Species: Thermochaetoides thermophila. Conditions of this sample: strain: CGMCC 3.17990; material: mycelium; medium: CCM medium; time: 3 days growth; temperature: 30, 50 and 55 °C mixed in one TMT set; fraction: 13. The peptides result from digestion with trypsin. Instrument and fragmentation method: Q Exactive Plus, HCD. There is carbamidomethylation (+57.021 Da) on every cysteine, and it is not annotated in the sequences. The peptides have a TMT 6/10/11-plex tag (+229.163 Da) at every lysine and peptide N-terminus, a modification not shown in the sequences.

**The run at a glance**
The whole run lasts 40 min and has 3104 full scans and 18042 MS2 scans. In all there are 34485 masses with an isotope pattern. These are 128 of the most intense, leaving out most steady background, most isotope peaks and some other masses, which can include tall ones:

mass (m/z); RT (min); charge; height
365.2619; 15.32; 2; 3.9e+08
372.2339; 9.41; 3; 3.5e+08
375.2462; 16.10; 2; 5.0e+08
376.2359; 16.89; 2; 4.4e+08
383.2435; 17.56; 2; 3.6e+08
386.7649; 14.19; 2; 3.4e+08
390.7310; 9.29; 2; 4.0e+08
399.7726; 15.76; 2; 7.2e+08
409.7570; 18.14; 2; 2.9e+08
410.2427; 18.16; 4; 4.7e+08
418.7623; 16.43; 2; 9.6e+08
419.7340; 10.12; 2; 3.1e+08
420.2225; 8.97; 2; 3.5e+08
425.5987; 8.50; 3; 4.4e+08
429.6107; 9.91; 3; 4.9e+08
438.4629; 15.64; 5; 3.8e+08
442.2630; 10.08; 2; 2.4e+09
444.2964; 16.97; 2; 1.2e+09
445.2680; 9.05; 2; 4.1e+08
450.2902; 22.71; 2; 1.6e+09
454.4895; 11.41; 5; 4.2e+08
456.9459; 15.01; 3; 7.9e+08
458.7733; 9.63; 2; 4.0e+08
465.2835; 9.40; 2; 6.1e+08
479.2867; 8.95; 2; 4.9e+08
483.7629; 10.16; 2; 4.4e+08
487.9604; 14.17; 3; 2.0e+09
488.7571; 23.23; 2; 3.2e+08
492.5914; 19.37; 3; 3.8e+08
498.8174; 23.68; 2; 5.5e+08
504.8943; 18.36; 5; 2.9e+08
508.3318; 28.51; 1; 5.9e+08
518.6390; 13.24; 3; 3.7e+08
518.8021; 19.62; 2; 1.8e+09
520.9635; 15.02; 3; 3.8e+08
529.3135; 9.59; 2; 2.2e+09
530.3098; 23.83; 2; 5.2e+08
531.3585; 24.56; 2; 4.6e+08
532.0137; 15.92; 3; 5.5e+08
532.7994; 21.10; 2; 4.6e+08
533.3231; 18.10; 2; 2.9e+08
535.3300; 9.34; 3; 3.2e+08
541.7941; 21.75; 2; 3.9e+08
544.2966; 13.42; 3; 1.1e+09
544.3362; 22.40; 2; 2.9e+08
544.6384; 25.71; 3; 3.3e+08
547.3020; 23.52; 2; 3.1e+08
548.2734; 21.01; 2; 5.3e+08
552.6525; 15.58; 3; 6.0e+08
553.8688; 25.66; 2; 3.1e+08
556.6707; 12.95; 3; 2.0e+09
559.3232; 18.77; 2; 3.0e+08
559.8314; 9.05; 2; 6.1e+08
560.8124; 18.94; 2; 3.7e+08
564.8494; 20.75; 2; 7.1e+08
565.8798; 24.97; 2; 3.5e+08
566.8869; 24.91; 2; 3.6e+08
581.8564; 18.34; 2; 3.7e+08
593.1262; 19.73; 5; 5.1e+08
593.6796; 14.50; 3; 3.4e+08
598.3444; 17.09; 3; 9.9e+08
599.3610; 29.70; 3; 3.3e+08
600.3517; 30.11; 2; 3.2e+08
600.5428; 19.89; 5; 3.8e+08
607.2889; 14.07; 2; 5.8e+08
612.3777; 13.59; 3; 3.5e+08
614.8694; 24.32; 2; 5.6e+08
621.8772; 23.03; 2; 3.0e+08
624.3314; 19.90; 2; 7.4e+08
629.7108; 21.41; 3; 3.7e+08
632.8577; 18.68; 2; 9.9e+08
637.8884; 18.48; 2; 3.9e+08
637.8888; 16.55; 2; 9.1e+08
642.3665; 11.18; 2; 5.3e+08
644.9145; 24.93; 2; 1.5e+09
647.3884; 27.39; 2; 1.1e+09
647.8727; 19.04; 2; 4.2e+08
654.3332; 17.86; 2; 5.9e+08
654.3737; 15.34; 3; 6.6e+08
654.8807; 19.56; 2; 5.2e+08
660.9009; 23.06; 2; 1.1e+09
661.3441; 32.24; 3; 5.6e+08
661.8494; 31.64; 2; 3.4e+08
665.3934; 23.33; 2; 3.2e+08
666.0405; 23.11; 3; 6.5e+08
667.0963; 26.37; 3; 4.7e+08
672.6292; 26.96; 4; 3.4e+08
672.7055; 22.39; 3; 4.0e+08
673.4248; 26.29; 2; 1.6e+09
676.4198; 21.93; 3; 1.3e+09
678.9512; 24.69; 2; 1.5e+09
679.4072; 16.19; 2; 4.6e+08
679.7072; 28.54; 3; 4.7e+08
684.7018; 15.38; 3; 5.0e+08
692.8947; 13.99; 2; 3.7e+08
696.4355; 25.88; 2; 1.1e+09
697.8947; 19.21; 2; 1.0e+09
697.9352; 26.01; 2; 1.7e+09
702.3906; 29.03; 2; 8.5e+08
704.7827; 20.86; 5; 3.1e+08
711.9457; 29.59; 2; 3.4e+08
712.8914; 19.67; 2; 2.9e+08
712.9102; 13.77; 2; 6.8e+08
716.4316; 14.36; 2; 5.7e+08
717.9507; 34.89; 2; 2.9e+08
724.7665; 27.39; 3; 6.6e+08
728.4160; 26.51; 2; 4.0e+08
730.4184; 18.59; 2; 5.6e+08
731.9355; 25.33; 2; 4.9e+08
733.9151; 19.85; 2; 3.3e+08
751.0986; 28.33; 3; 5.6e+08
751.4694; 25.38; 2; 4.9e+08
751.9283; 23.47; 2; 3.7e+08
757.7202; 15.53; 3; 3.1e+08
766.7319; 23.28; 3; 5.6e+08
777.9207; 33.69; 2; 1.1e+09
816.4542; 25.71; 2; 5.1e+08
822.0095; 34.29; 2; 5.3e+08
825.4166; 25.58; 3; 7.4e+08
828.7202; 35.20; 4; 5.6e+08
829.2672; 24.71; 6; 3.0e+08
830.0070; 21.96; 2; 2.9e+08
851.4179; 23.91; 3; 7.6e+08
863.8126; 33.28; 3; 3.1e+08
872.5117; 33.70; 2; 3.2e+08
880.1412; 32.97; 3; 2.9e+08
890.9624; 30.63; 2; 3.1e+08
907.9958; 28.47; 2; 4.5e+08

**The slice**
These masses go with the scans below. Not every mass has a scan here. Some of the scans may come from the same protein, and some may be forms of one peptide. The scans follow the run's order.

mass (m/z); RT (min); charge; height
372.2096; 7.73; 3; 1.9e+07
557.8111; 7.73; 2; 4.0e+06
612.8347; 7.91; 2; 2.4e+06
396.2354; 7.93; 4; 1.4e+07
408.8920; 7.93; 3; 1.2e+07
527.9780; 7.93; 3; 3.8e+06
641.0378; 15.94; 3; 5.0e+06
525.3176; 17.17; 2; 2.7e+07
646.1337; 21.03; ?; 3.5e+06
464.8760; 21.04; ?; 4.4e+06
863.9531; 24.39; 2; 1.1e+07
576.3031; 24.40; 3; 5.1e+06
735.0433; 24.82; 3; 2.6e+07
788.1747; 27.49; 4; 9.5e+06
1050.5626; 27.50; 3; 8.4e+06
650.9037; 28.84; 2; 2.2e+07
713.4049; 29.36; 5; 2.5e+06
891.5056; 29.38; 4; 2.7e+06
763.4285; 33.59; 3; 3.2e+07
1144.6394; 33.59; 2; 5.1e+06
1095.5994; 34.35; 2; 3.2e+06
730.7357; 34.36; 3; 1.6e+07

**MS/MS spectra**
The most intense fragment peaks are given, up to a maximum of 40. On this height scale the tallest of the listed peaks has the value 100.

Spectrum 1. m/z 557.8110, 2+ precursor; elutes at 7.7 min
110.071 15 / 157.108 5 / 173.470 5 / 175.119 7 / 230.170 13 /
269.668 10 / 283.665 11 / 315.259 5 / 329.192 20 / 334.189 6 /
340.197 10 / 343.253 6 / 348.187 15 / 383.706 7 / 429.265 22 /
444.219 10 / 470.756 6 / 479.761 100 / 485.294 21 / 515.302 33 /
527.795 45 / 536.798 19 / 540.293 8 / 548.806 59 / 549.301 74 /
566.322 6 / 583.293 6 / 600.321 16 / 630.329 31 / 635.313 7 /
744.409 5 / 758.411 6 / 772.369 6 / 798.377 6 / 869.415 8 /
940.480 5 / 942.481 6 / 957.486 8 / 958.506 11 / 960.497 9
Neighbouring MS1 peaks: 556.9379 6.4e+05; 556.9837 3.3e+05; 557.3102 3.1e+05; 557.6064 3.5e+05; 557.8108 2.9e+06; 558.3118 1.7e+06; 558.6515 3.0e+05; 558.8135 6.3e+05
Peptide call: IGDDRPGR (very strong)
Matched peaks: y1-H2O at 157.108, y1 at 175.119, cleaved tag at 230.170, a1 at 315.259, y3 at 329.192, b1 at 343.253, b7(2+) at 470.756, y4 at 485.294, b3 at 515.302, parent-H2O(2+) at 548.806, parent-NH3(2+) at 549.301, y5-NH3 at 583.293, y5 at 600.321, b4 at 630.329, y7 at 772.369

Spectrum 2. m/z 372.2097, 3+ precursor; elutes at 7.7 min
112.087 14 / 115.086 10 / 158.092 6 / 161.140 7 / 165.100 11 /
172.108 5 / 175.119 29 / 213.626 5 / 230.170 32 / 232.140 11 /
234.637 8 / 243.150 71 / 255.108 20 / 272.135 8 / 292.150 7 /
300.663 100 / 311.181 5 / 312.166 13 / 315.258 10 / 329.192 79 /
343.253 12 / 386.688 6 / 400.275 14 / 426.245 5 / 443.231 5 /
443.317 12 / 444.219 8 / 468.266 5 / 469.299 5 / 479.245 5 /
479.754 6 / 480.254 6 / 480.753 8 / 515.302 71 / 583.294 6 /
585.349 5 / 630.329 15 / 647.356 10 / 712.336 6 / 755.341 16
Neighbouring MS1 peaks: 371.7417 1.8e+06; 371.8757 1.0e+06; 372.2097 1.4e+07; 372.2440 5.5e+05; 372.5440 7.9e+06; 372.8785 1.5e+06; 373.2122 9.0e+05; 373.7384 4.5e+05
Same neutral mass as scan 1, in a different charge state and at about the same time. Recurring here: that scan's b1, b3, b4, y1 and y3.
Peptide call: IGDDRPGR (very strong)
Matched peaks: imm R-NH3 at 112.087, y1-NH3 at 158.092, y3(2+) at 165.100, y1 at 175.119, cleaved tag at 230.170, y2 at 232.140, y4-NH3(2+) at 234.637, y4(2+) at 243.150, int DR at 272.135, y5-NH3(2+) at 292.150, y5(2+) at 300.663, y3-H2O at 311.181, y3-NH3 at 312.166, a1 at 315.258, y3 at 329.192, b1 at 343.253, y7(2+) at 386.688, b2 at 400.275, y4-NH3 at 468.266, b3 at 515.302, y5-NH3 at 583.294, b4 at 630.329, y7-NH3 at 755.341

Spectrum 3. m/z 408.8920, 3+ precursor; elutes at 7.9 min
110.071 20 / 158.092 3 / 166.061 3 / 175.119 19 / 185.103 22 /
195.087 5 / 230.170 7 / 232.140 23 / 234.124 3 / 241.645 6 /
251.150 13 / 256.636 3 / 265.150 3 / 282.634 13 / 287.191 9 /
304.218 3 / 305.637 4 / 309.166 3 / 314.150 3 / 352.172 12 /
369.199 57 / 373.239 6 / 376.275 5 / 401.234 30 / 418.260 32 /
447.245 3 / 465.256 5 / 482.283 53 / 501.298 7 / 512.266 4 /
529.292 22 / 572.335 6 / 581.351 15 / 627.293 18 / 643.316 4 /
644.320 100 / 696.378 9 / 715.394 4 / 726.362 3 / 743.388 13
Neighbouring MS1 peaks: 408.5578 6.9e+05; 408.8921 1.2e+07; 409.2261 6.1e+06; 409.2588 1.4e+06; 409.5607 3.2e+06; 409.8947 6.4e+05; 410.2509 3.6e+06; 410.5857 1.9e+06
Peptide call: GNQDVLHGR (very strong)
Matched peaks: imm H at 110.071, y1-NH3 at 158.092, y1 at 175.119, y3(2+) at 185.103, int HG at 195.087, cleaved tag at 230.170, y2 at 232.140, y4(2+) at 241.645, int LH at 251.150, b1 at 287.191, y3-NH3 at 352.172, y3 at 369.199, a2 at 373.239, b2 at 401.234, y4-NH3 at 465.256, y4 at 482.283, a3 at 501.298, b3-NH3 at 512.266, b3 at 529.292, y5 at 581.351, b4-NH3 at 627.293, b4 at 644.320, y6 at 696.378, a5 at 715.394, b5-NH3 at 726.362, b5 at 743.388

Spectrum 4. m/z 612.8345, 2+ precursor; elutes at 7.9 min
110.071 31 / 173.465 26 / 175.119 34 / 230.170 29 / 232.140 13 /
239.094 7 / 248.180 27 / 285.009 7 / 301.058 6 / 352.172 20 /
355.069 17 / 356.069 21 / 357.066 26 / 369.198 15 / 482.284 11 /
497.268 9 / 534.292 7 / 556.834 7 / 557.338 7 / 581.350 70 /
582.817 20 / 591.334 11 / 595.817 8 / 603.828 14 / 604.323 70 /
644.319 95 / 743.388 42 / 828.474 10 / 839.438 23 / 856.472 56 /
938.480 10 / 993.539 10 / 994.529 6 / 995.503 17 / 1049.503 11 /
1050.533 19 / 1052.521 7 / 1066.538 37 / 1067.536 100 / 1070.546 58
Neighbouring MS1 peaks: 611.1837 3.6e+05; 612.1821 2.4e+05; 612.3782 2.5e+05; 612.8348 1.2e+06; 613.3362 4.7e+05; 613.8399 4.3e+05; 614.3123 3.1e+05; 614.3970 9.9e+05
The same neutral mass as scan 3, in a different charge state and at about the same time. The peaks in common include scan 3's b4, b5, y1, y2, y3, y4 and y5.
Peptide call: GNQDVLHGR (very strong)
Matched peaks: imm H at 110.071, y1 at 175.119, cleaved tag at 230.170, y2 at 232.140, y3-NH3 at 352.172, y3 at 369.198, y4 at 482.284, b7(2+) at 497.268, y5 at 581.350, parent-H2O(2+) at 603.828, parent-NH3(2+) at 604.323, b4 at 644.319, b5 at 743.388, a6 at 828.474, b6-NH3 at 839.438, b6 at 856.472, y8 at 938.480, b7 at 993.539

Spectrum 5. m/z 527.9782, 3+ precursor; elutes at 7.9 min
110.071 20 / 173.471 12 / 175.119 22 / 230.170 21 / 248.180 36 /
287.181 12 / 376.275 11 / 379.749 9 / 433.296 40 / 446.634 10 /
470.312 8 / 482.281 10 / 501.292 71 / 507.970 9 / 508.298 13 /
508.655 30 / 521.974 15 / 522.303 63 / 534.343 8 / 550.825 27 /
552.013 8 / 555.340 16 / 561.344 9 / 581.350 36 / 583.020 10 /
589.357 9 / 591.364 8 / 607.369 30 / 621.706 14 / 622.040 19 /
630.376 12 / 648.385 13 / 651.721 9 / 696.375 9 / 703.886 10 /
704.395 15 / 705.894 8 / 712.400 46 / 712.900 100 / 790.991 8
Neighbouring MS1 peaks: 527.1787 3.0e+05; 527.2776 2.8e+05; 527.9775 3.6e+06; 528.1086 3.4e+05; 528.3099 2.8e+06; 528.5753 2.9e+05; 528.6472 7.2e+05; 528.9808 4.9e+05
Against scan 4, this peptide measures about 357.26 Da heavier. The peaks in common include scan 4's y1, y4 and y5.
Peptide call: KGNQDVLHGR (very strong)
Matched peaks: imm H at 110.071, y1 at 175.119, cleaved tag at 230.170, b3(2+) at 379.749, y4 at 482.281, b5(2+) at 501.292, parent-H2O(3+) at 521.974, parent-NH3(3+) at 522.303, b6(2+) at 550.825, y5 at 581.350, b7(2+) at 607.369, y6 at 696.375

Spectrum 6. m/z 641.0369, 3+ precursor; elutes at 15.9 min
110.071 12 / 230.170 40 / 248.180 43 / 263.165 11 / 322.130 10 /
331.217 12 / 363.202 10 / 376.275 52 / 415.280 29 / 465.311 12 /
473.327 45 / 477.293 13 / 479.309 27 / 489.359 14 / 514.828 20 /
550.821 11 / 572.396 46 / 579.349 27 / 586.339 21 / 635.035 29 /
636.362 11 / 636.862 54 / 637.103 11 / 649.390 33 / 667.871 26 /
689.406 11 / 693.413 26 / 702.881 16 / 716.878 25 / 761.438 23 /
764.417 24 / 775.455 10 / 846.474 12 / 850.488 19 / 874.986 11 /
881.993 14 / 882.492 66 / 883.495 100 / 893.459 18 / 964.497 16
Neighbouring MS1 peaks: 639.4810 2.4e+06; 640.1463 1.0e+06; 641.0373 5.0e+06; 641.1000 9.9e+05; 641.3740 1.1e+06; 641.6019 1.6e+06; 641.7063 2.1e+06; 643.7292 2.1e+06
Peptide call: KIEQAEDCIK (very strong)
Matched peaks: cleaved tag at 230.170, y1 at 376.275, b3(2+) at 415.280, b4(2+) at 479.309, y2 at 489.359, b5(2+) at 514.828, b6(2+) at 579.349, parent-H2O(3+) at 635.035, b7(2+) at 636.862, y3 at 649.390, b8(2+) at 716.878, y4 at 764.417, y5 at 893.459, y6 at 964.497

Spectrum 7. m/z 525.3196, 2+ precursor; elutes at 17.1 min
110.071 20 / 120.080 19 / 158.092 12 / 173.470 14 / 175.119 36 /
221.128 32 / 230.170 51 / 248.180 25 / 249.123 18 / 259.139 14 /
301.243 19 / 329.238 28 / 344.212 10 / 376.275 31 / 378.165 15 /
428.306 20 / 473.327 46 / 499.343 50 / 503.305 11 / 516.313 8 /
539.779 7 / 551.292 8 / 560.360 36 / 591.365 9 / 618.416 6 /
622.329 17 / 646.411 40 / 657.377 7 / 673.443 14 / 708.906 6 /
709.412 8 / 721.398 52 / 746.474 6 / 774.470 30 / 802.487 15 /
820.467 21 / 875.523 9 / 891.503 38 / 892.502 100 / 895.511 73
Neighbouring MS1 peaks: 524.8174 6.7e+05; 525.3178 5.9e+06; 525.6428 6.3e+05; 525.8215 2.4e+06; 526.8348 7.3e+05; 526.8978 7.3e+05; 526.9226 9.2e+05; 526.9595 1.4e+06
Peptide call: VVAFQTR (very strong)
Matched peaks: imm F at 120.080, y1-NH3 at 158.092, y1 at 175.119, cleaved tag at 230.170, y2-NH3 at 259.139, a1 at 301.243, b1 at 329.238, b2 at 428.306, b3 at 499.343, parent-H2O(2+) at 516.313, y4 at 551.292, a4 at 618.416, y5 at 622.329, b4 at 646.411, y6 at 721.398, a5 at 746.474, b5 at 774.470, b6 at 875.523

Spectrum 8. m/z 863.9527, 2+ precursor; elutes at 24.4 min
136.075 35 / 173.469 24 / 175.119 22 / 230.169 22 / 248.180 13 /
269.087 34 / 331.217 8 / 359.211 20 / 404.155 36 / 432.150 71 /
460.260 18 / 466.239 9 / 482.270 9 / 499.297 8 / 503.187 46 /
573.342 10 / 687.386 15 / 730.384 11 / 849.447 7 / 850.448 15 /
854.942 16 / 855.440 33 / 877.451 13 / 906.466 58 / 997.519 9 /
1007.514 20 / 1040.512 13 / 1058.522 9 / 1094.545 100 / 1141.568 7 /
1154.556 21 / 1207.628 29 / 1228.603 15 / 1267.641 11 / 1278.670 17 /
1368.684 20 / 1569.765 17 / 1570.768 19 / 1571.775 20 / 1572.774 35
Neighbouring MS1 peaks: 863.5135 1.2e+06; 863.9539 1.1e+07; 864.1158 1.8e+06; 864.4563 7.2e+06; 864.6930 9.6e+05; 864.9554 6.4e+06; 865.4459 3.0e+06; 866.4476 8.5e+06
Peptide call: ETINYFSGSPLNR (very strong)
Matched peaks: imm Y at 136.075, y1 at 175.119, cleaved tag at 230.169, a1 at 331.217, b1 at 359.211, b2 at 460.260, y4-NH3 at 482.270, y4 at 499.297, b3 at 573.342, b4 at 687.386, y7 at 730.384, b5 at 850.448, parent-H2O(2+) at 854.942, parent-NH3(2+) at 855.440, y8 at 877.451, b6 at 997.519, y9 at 1040.512, b8 at 1141.568, y10 at 1154.556, b9 at 1228.603, y11 at 1267.641, y12 at 1368.684

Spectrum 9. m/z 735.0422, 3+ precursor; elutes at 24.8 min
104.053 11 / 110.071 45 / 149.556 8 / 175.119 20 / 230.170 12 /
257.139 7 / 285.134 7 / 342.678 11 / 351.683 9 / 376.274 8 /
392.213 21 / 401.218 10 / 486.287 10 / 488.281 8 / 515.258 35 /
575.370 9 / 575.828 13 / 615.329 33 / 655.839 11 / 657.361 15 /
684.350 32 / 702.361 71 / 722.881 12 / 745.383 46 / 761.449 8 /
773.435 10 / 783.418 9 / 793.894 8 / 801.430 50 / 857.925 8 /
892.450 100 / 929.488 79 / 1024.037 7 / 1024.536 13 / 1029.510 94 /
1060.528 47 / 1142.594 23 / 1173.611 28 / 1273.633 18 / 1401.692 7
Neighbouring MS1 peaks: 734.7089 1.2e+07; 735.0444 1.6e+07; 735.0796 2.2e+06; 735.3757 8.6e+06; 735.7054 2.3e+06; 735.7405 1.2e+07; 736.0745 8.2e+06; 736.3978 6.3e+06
Peptide call: ANAESVQMIHFEQAIER selected as M+1 (very strong)
Matched peaks: imm M at 104.053, imm H at 110.071, y1 at 175.119, cleaved tag at 230.170, int HF-CO at 257.139, int HF at 285.134, b3 at 486.287, y4 at 488.281, y8(2+) at 515.258, b4 at 615.329, b10(2+) at 655.839, b5-H2O at 684.350, b5 at 702.361, y6 at 745.383, a6 at 773.435, b6-H2O at 783.418, b12(2+) at 793.894, b6 at 801.430, b13(2+) at 857.925, y7 at 892.450, b7 at 929.488, y8 at 1029.510, b8 at 1060.528, y9 at 1142.594, b9 at 1173.611, y10 at 1273.633, y11 at 1401.692

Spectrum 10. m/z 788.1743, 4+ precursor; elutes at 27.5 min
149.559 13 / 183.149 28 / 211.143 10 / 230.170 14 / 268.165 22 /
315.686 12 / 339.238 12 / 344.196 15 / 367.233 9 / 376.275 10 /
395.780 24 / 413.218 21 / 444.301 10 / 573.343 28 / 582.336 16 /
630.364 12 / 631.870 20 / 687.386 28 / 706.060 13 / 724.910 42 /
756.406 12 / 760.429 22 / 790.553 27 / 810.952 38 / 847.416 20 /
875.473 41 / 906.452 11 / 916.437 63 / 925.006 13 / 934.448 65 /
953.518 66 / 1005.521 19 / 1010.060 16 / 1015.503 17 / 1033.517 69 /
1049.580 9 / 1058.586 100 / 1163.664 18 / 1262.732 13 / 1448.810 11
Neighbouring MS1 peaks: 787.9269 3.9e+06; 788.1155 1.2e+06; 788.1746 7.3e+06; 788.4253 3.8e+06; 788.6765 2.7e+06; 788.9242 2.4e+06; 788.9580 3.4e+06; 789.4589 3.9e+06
Peptide call: TLEGGCSVPIGVETAWVEEDGKK selected as M+1 (very strong)
Matched peaks: int PI-CO at 183.149, int PI at 211.143, cleaved tag at 230.170, int PIG at 268.165, int VPIG at 367.233, y1 at 376.275, y3(2+) at 395.780, b2 at 444.301, b3 at 573.343, y6(2+) at 582.336, b4 at 630.364, y7(2+) at 631.870, b5 at 687.386, y15(3+) at 706.060, y8(2+) at 724.910, y9(2+) at 760.429, y3 at 790.553, y10(2+) at 810.952, b6 at 847.416, y11(2+) at 875.473, a7 at 906.452, b7-H2O at 916.437, y12(2+) at 925.006, b7 at 934.448, y13(2+) at 953.518, a8 at 1005.521, y14(2+) at 1010.060, b8-H2O at 1015.503, b8 at 1033.517, y15-H2O(2+) at 1049.580, y15(2+) at 1058.586, y6 at 1163.664, y7 at 1262.732, y8 at 1448.810

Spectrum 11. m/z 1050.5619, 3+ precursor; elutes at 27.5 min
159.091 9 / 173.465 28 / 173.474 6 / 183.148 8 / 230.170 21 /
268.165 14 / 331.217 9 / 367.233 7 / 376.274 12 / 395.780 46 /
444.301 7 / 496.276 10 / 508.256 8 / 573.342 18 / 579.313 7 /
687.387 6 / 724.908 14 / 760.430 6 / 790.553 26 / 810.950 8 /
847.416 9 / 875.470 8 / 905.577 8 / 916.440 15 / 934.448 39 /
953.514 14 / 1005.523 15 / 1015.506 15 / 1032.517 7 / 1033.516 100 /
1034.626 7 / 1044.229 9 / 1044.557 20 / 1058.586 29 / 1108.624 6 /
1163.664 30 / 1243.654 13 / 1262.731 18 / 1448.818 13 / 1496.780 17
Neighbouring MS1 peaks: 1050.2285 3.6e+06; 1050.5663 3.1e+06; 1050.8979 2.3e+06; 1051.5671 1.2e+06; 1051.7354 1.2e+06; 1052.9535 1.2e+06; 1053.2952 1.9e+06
Peptide call: TLEGGCSVPIGVETAWVEEDGKK selected as M+1 (very strong)
Matched peaks: imm W at 159.091, cleaved tag at 230.170, int PIG at 268.165, b1 at 331.217, int VPIG at 367.233, y1 at 376.274, y3(2+) at 395.780, b2 at 444.301, int PIGVE at 496.276, b3 at 573.342, b5 at 687.387, y8(2+) at 724.908, y9(2+) at 760.430, y3 at 790.553, y10(2+) at 810.950, b6 at 847.416, y11(2+) at 875.470, y4 at 905.577, b7-H2O at 916.440, b7 at 934.448, y13(2+) at 953.514, a8 at 1005.523, b8-H2O at 1015.506, b8 at 1033.516, y5 at 1034.626, parent-H2O(3+) at 1044.229, parent-NH3(3+) at 1044.557, y15(2+) at 1058.586, y6 at 1163.664, b10 at 1243.654, y7 at 1262.731, y8 at 1448.818

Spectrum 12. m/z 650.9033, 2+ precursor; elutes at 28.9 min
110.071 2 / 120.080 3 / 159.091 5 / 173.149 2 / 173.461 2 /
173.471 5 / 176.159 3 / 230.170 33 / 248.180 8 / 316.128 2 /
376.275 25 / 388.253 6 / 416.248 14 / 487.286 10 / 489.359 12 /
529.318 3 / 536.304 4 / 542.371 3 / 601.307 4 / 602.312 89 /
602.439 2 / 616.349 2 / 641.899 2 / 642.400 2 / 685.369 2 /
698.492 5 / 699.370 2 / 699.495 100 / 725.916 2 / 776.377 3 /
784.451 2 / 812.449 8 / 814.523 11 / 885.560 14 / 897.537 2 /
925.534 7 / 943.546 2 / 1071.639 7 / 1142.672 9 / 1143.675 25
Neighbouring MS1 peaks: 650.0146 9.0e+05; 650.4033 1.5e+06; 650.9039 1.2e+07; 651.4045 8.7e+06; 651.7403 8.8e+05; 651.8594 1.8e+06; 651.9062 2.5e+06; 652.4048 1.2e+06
Peptide call: WADPLLK (very strong)
Matched peaks: imm W at 159.091, cleaved tag at 230.170, y1 at 376.275, a1 at 388.253, b1 at 416.248, b2 at 487.286, y2 at 489.359, b3 at 602.312, y3 at 602.439, parent-H2O(2+) at 641.899, parent-H2O(2+)+i at 642.400, b4 at 699.370, y4 at 699.495, a5 at 784.451, b5 at 812.449, y5 at 814.523, y6 at 885.560, a6 at 897.537, b6 at 925.534

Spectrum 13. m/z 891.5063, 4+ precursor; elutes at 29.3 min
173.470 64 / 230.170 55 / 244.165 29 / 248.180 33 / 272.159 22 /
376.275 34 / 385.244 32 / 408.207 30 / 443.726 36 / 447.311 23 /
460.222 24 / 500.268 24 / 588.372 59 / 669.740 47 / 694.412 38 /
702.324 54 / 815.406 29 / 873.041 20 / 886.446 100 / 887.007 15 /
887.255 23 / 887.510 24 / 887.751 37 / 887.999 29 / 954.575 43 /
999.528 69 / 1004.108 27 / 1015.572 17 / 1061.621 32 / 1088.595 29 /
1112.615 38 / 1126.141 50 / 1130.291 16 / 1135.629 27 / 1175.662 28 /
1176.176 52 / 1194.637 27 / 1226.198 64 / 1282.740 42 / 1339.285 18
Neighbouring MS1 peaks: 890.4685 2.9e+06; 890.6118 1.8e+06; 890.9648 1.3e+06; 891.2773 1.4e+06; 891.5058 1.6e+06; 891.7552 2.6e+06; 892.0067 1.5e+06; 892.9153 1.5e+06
Peptide call: DDQNLAIITVEDVYKPDKELEAK (very strong)
Matched peaks: cleaved tag at 230.170, y1 at 376.275, y2 at 447.311, b2 at 460.222, y6(2+) at 588.372, y11(3+) at 669.740, y8(2+) at 694.412, b4 at 702.324, b5 at 815.406, y9(2+) at 873.041, b6 at 886.446, parent-H2O(4+) at 887.007, parent-NH3(4+) at 887.255, parent-NH3(4+)+i at 887.510, y10(2+) at 954.575, b7 at 999.528, y11(2+) at 1004.108, y12(2+) at 1061.621, b15(2+) at 1088.595, b8 at 1112.615, y13(2+) at 1126.141, b17(2+) at 1194.637, y15(2+) at 1226.198, y16(2+) at 1282.740, y17(2+) at 1339.285

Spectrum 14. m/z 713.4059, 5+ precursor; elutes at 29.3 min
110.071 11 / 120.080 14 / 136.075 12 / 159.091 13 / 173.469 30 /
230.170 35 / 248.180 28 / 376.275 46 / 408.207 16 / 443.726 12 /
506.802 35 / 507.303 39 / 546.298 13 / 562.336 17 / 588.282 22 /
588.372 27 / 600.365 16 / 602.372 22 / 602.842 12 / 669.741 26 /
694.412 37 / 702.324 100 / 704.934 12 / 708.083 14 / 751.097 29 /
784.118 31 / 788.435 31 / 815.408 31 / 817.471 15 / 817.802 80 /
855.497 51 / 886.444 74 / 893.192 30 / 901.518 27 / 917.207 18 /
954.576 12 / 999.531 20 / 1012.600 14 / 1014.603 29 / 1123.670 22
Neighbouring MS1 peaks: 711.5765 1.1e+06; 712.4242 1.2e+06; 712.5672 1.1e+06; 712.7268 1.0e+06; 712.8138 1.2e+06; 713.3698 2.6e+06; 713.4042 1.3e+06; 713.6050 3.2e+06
The same neutral mass as scan 13, at another charge and at about the same time. The peaks in common include that scan's b5, b6, b7, y1, y6(2+), y8(2+), y10(2+) and y11(3+).
Peptide call: DDQNLAIITVEDVYKPDKELEAK (very strong)
Matched peaks: imm Y at 136.075, cleaved tag at 230.170, y1 at 376.275, b3 at 588.282, y6(2+) at 588.372, y11(3+) at 669.741, y8(2+) at 694.412, b4 at 702.324, y12(3+) at 708.083, y13(3+) at 751.097, y14(3+) at 784.118, b5 at 815.408, y15(3+) at 817.802, y16(3+) at 855.497, b6 at 886.444, y17(3+) at 893.192, y10(2+) at 954.576, b7 at 999.531

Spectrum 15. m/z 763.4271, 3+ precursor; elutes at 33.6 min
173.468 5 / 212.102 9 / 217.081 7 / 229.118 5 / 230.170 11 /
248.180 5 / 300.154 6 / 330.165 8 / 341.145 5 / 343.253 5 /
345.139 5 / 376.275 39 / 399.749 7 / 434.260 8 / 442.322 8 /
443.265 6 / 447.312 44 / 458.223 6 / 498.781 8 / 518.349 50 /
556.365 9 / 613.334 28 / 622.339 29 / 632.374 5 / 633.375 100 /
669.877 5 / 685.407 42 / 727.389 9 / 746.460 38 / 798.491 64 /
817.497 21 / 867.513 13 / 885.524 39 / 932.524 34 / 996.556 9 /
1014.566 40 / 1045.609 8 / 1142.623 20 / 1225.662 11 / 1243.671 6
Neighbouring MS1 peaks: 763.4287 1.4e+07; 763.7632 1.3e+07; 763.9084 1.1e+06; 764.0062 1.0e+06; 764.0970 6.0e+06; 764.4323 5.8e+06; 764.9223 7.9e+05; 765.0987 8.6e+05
Peptide call: IVNELSEQTLDAIDAAK (very strong)
Matched peaks: int SE at 217.081, int LD at 229.118, cleaved tag at 230.170, int LDA at 300.154, int ELS at 330.165, b1 at 343.253, int SEQ at 345.139, y1 at 376.275, b2 at 442.322, y2 at 447.312, int LSEQ at 458.223, y3 at 518.349, b3 at 556.365, y4 at 633.375, b4 at 685.407, y5 at 746.460, b5 at 798.491, y6 at 817.497, b6-H2O at 867.513, b6 at 885.524, y7 at 932.524, b7-H2O at 996.556, b7 at 1014.566, y8 at 1045.609, b8 at 1142.623, b9-H2O at 1225.662, b9 at 1243.671

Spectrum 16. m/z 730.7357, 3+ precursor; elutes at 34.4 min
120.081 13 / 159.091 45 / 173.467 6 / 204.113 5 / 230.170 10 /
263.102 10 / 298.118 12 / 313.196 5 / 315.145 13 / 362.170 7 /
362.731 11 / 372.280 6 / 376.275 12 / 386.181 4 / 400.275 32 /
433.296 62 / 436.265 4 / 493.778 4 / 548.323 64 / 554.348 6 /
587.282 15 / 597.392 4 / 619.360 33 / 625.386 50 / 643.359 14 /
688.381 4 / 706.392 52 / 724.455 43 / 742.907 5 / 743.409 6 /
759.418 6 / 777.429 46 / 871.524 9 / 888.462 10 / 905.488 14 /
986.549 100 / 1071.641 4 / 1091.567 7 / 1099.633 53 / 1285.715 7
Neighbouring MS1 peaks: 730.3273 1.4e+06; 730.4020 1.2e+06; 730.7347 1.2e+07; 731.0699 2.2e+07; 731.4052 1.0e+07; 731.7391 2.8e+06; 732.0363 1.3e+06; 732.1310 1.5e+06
Peptide call: GIPGAVFDIWQASAN(+0.98)GK (very strong)
Matched peaks: imm F at 120.081, imm W at 159.091, cleaved tag at 230.170, int FD at 263.102, int WQ at 315.145, int VFD at 362.170, a2 at 372.280, y1 at 376.275, int WQA at 386.181, b2 at 400.275, y2 at 433.296, y3 at 548.323, b4 at 554.348, int PGAVFD at 587.282, a5 at 597.392, y4 at 619.360, b5 at 625.386, y5-H2O at 688.381, y5 at 706.392, b6 at 724.455, y6-H2O at 759.418, y6 at 777.429, b7 at 871.524, y7-NH3 at 888.462, y7 at 905.488, b8 at 986.549, a9 at 1071.641, y8 at 1091.567, b9 at 1099.633, b10 at 1285.715

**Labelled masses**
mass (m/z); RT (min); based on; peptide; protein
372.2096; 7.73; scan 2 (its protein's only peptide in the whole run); IGDDRPGR; Small nuclear ribonucleoprotein G (G0SI53) (rests on one peptide)
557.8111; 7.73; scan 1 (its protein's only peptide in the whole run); IGDDRPGR; Small nuclear ribonucleoprotein G (G0SI53) (rests on one peptide)
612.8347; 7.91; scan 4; GNQDVLHGR; Phosphatase-like protein (G0S7P6)
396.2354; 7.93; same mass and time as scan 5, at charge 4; KGNQDVLHGR; Phosphatase-like protein (G0S7P6)
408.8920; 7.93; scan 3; GNQDVLHGR; Phosphatase-like protein (G0S7P6)
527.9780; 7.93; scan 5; KGNQDVLHGR; Phosphatase-like protein (G0S7P6)
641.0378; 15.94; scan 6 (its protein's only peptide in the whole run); KIEQAEDCIK; non-specific serine/threonine protein kinase (G0SFI5) (rests on one peptide)
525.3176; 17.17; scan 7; VVAFQTR; MET3
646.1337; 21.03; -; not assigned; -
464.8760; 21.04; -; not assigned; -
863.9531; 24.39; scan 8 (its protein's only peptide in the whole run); ETINYFSGSPLNR; NAD(+) diphosphatase (G0S500) (rests on one peptide)
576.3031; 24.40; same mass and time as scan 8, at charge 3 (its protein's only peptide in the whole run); ETINYFSGSPLNR; NAD(+) diphosphatase (G0S500) (rests on one peptide)
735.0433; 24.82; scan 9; ANAESVQMIHFEQAIER selected as M+1; Mitochondrial respiratory chain complexes assembly protein rca1-like protein (G0S820)
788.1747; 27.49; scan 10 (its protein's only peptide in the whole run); TLEGGCSVPIGVETAWVEEDGKK selected as M+1; Porphobilinogen deaminase (G0S786) (rests on one peptide)
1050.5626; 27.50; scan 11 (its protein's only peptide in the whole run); TLEGGCSVPIGVETAWVEEDGKK selected as M+1; Porphobilinogen deaminase (G0S786) (rests on one peptide)
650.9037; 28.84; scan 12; WADPLLK; Mitochondrial respiratory chain complexes assembly protein rca1-like protein (G0S820)
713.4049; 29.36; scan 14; DDQNLAIITVEDVYKPDKELEAK; MET3
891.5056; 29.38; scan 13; DDQNLAIITVEDVYKPDKELEAK; MET3
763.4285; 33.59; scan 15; IVNELSEQTLDAIDAAK; Mitochondrial respiratory chain complexes assembly protein rca1-like protein (G0S820)
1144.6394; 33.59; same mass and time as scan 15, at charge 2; IVNELSEQTLDAIDAAK; Mitochondrial respiratory chain complexes assembly protein rca1-like protein (G0S820)
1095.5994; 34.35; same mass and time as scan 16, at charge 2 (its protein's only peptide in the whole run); GIPGAVFDIWQASAN(+0.98)GK; Catechol 1,2-dioxygenase-like protein (G0S8U2) (rests on one peptide)
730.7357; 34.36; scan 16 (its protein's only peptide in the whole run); GIPGAVFDIWQASAN(+0.98)GK; Catechol 1,2-dioxygenase-like protein (G0S8U2) (rests on one peptide)

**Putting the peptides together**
- Scans 3, 4 and 5: 2 peptides of Phosphatase-like protein (CTHT_0037080, G0S7P6, Chaetomium thermophilum). These scans cover residues 50-59 of its 232 residues.
- Scans 7, 13 and 14: 2 peptides of Sulfate adenylyltransferase (MET3, G0S120, Chaetomium thermophilum). These scans cover residues 174-196 and 257-263 of its 637 residues.
- Scans 9, 12 and 15: 3 peptides of Mitochondrial respiratory chain complexes assembly protein rca1-like protein (CTHT_0029080, G0S820, Chaetomium thermophilum). These scans cover residues 146-162, 685-701 and 737-743 of its 953 residues.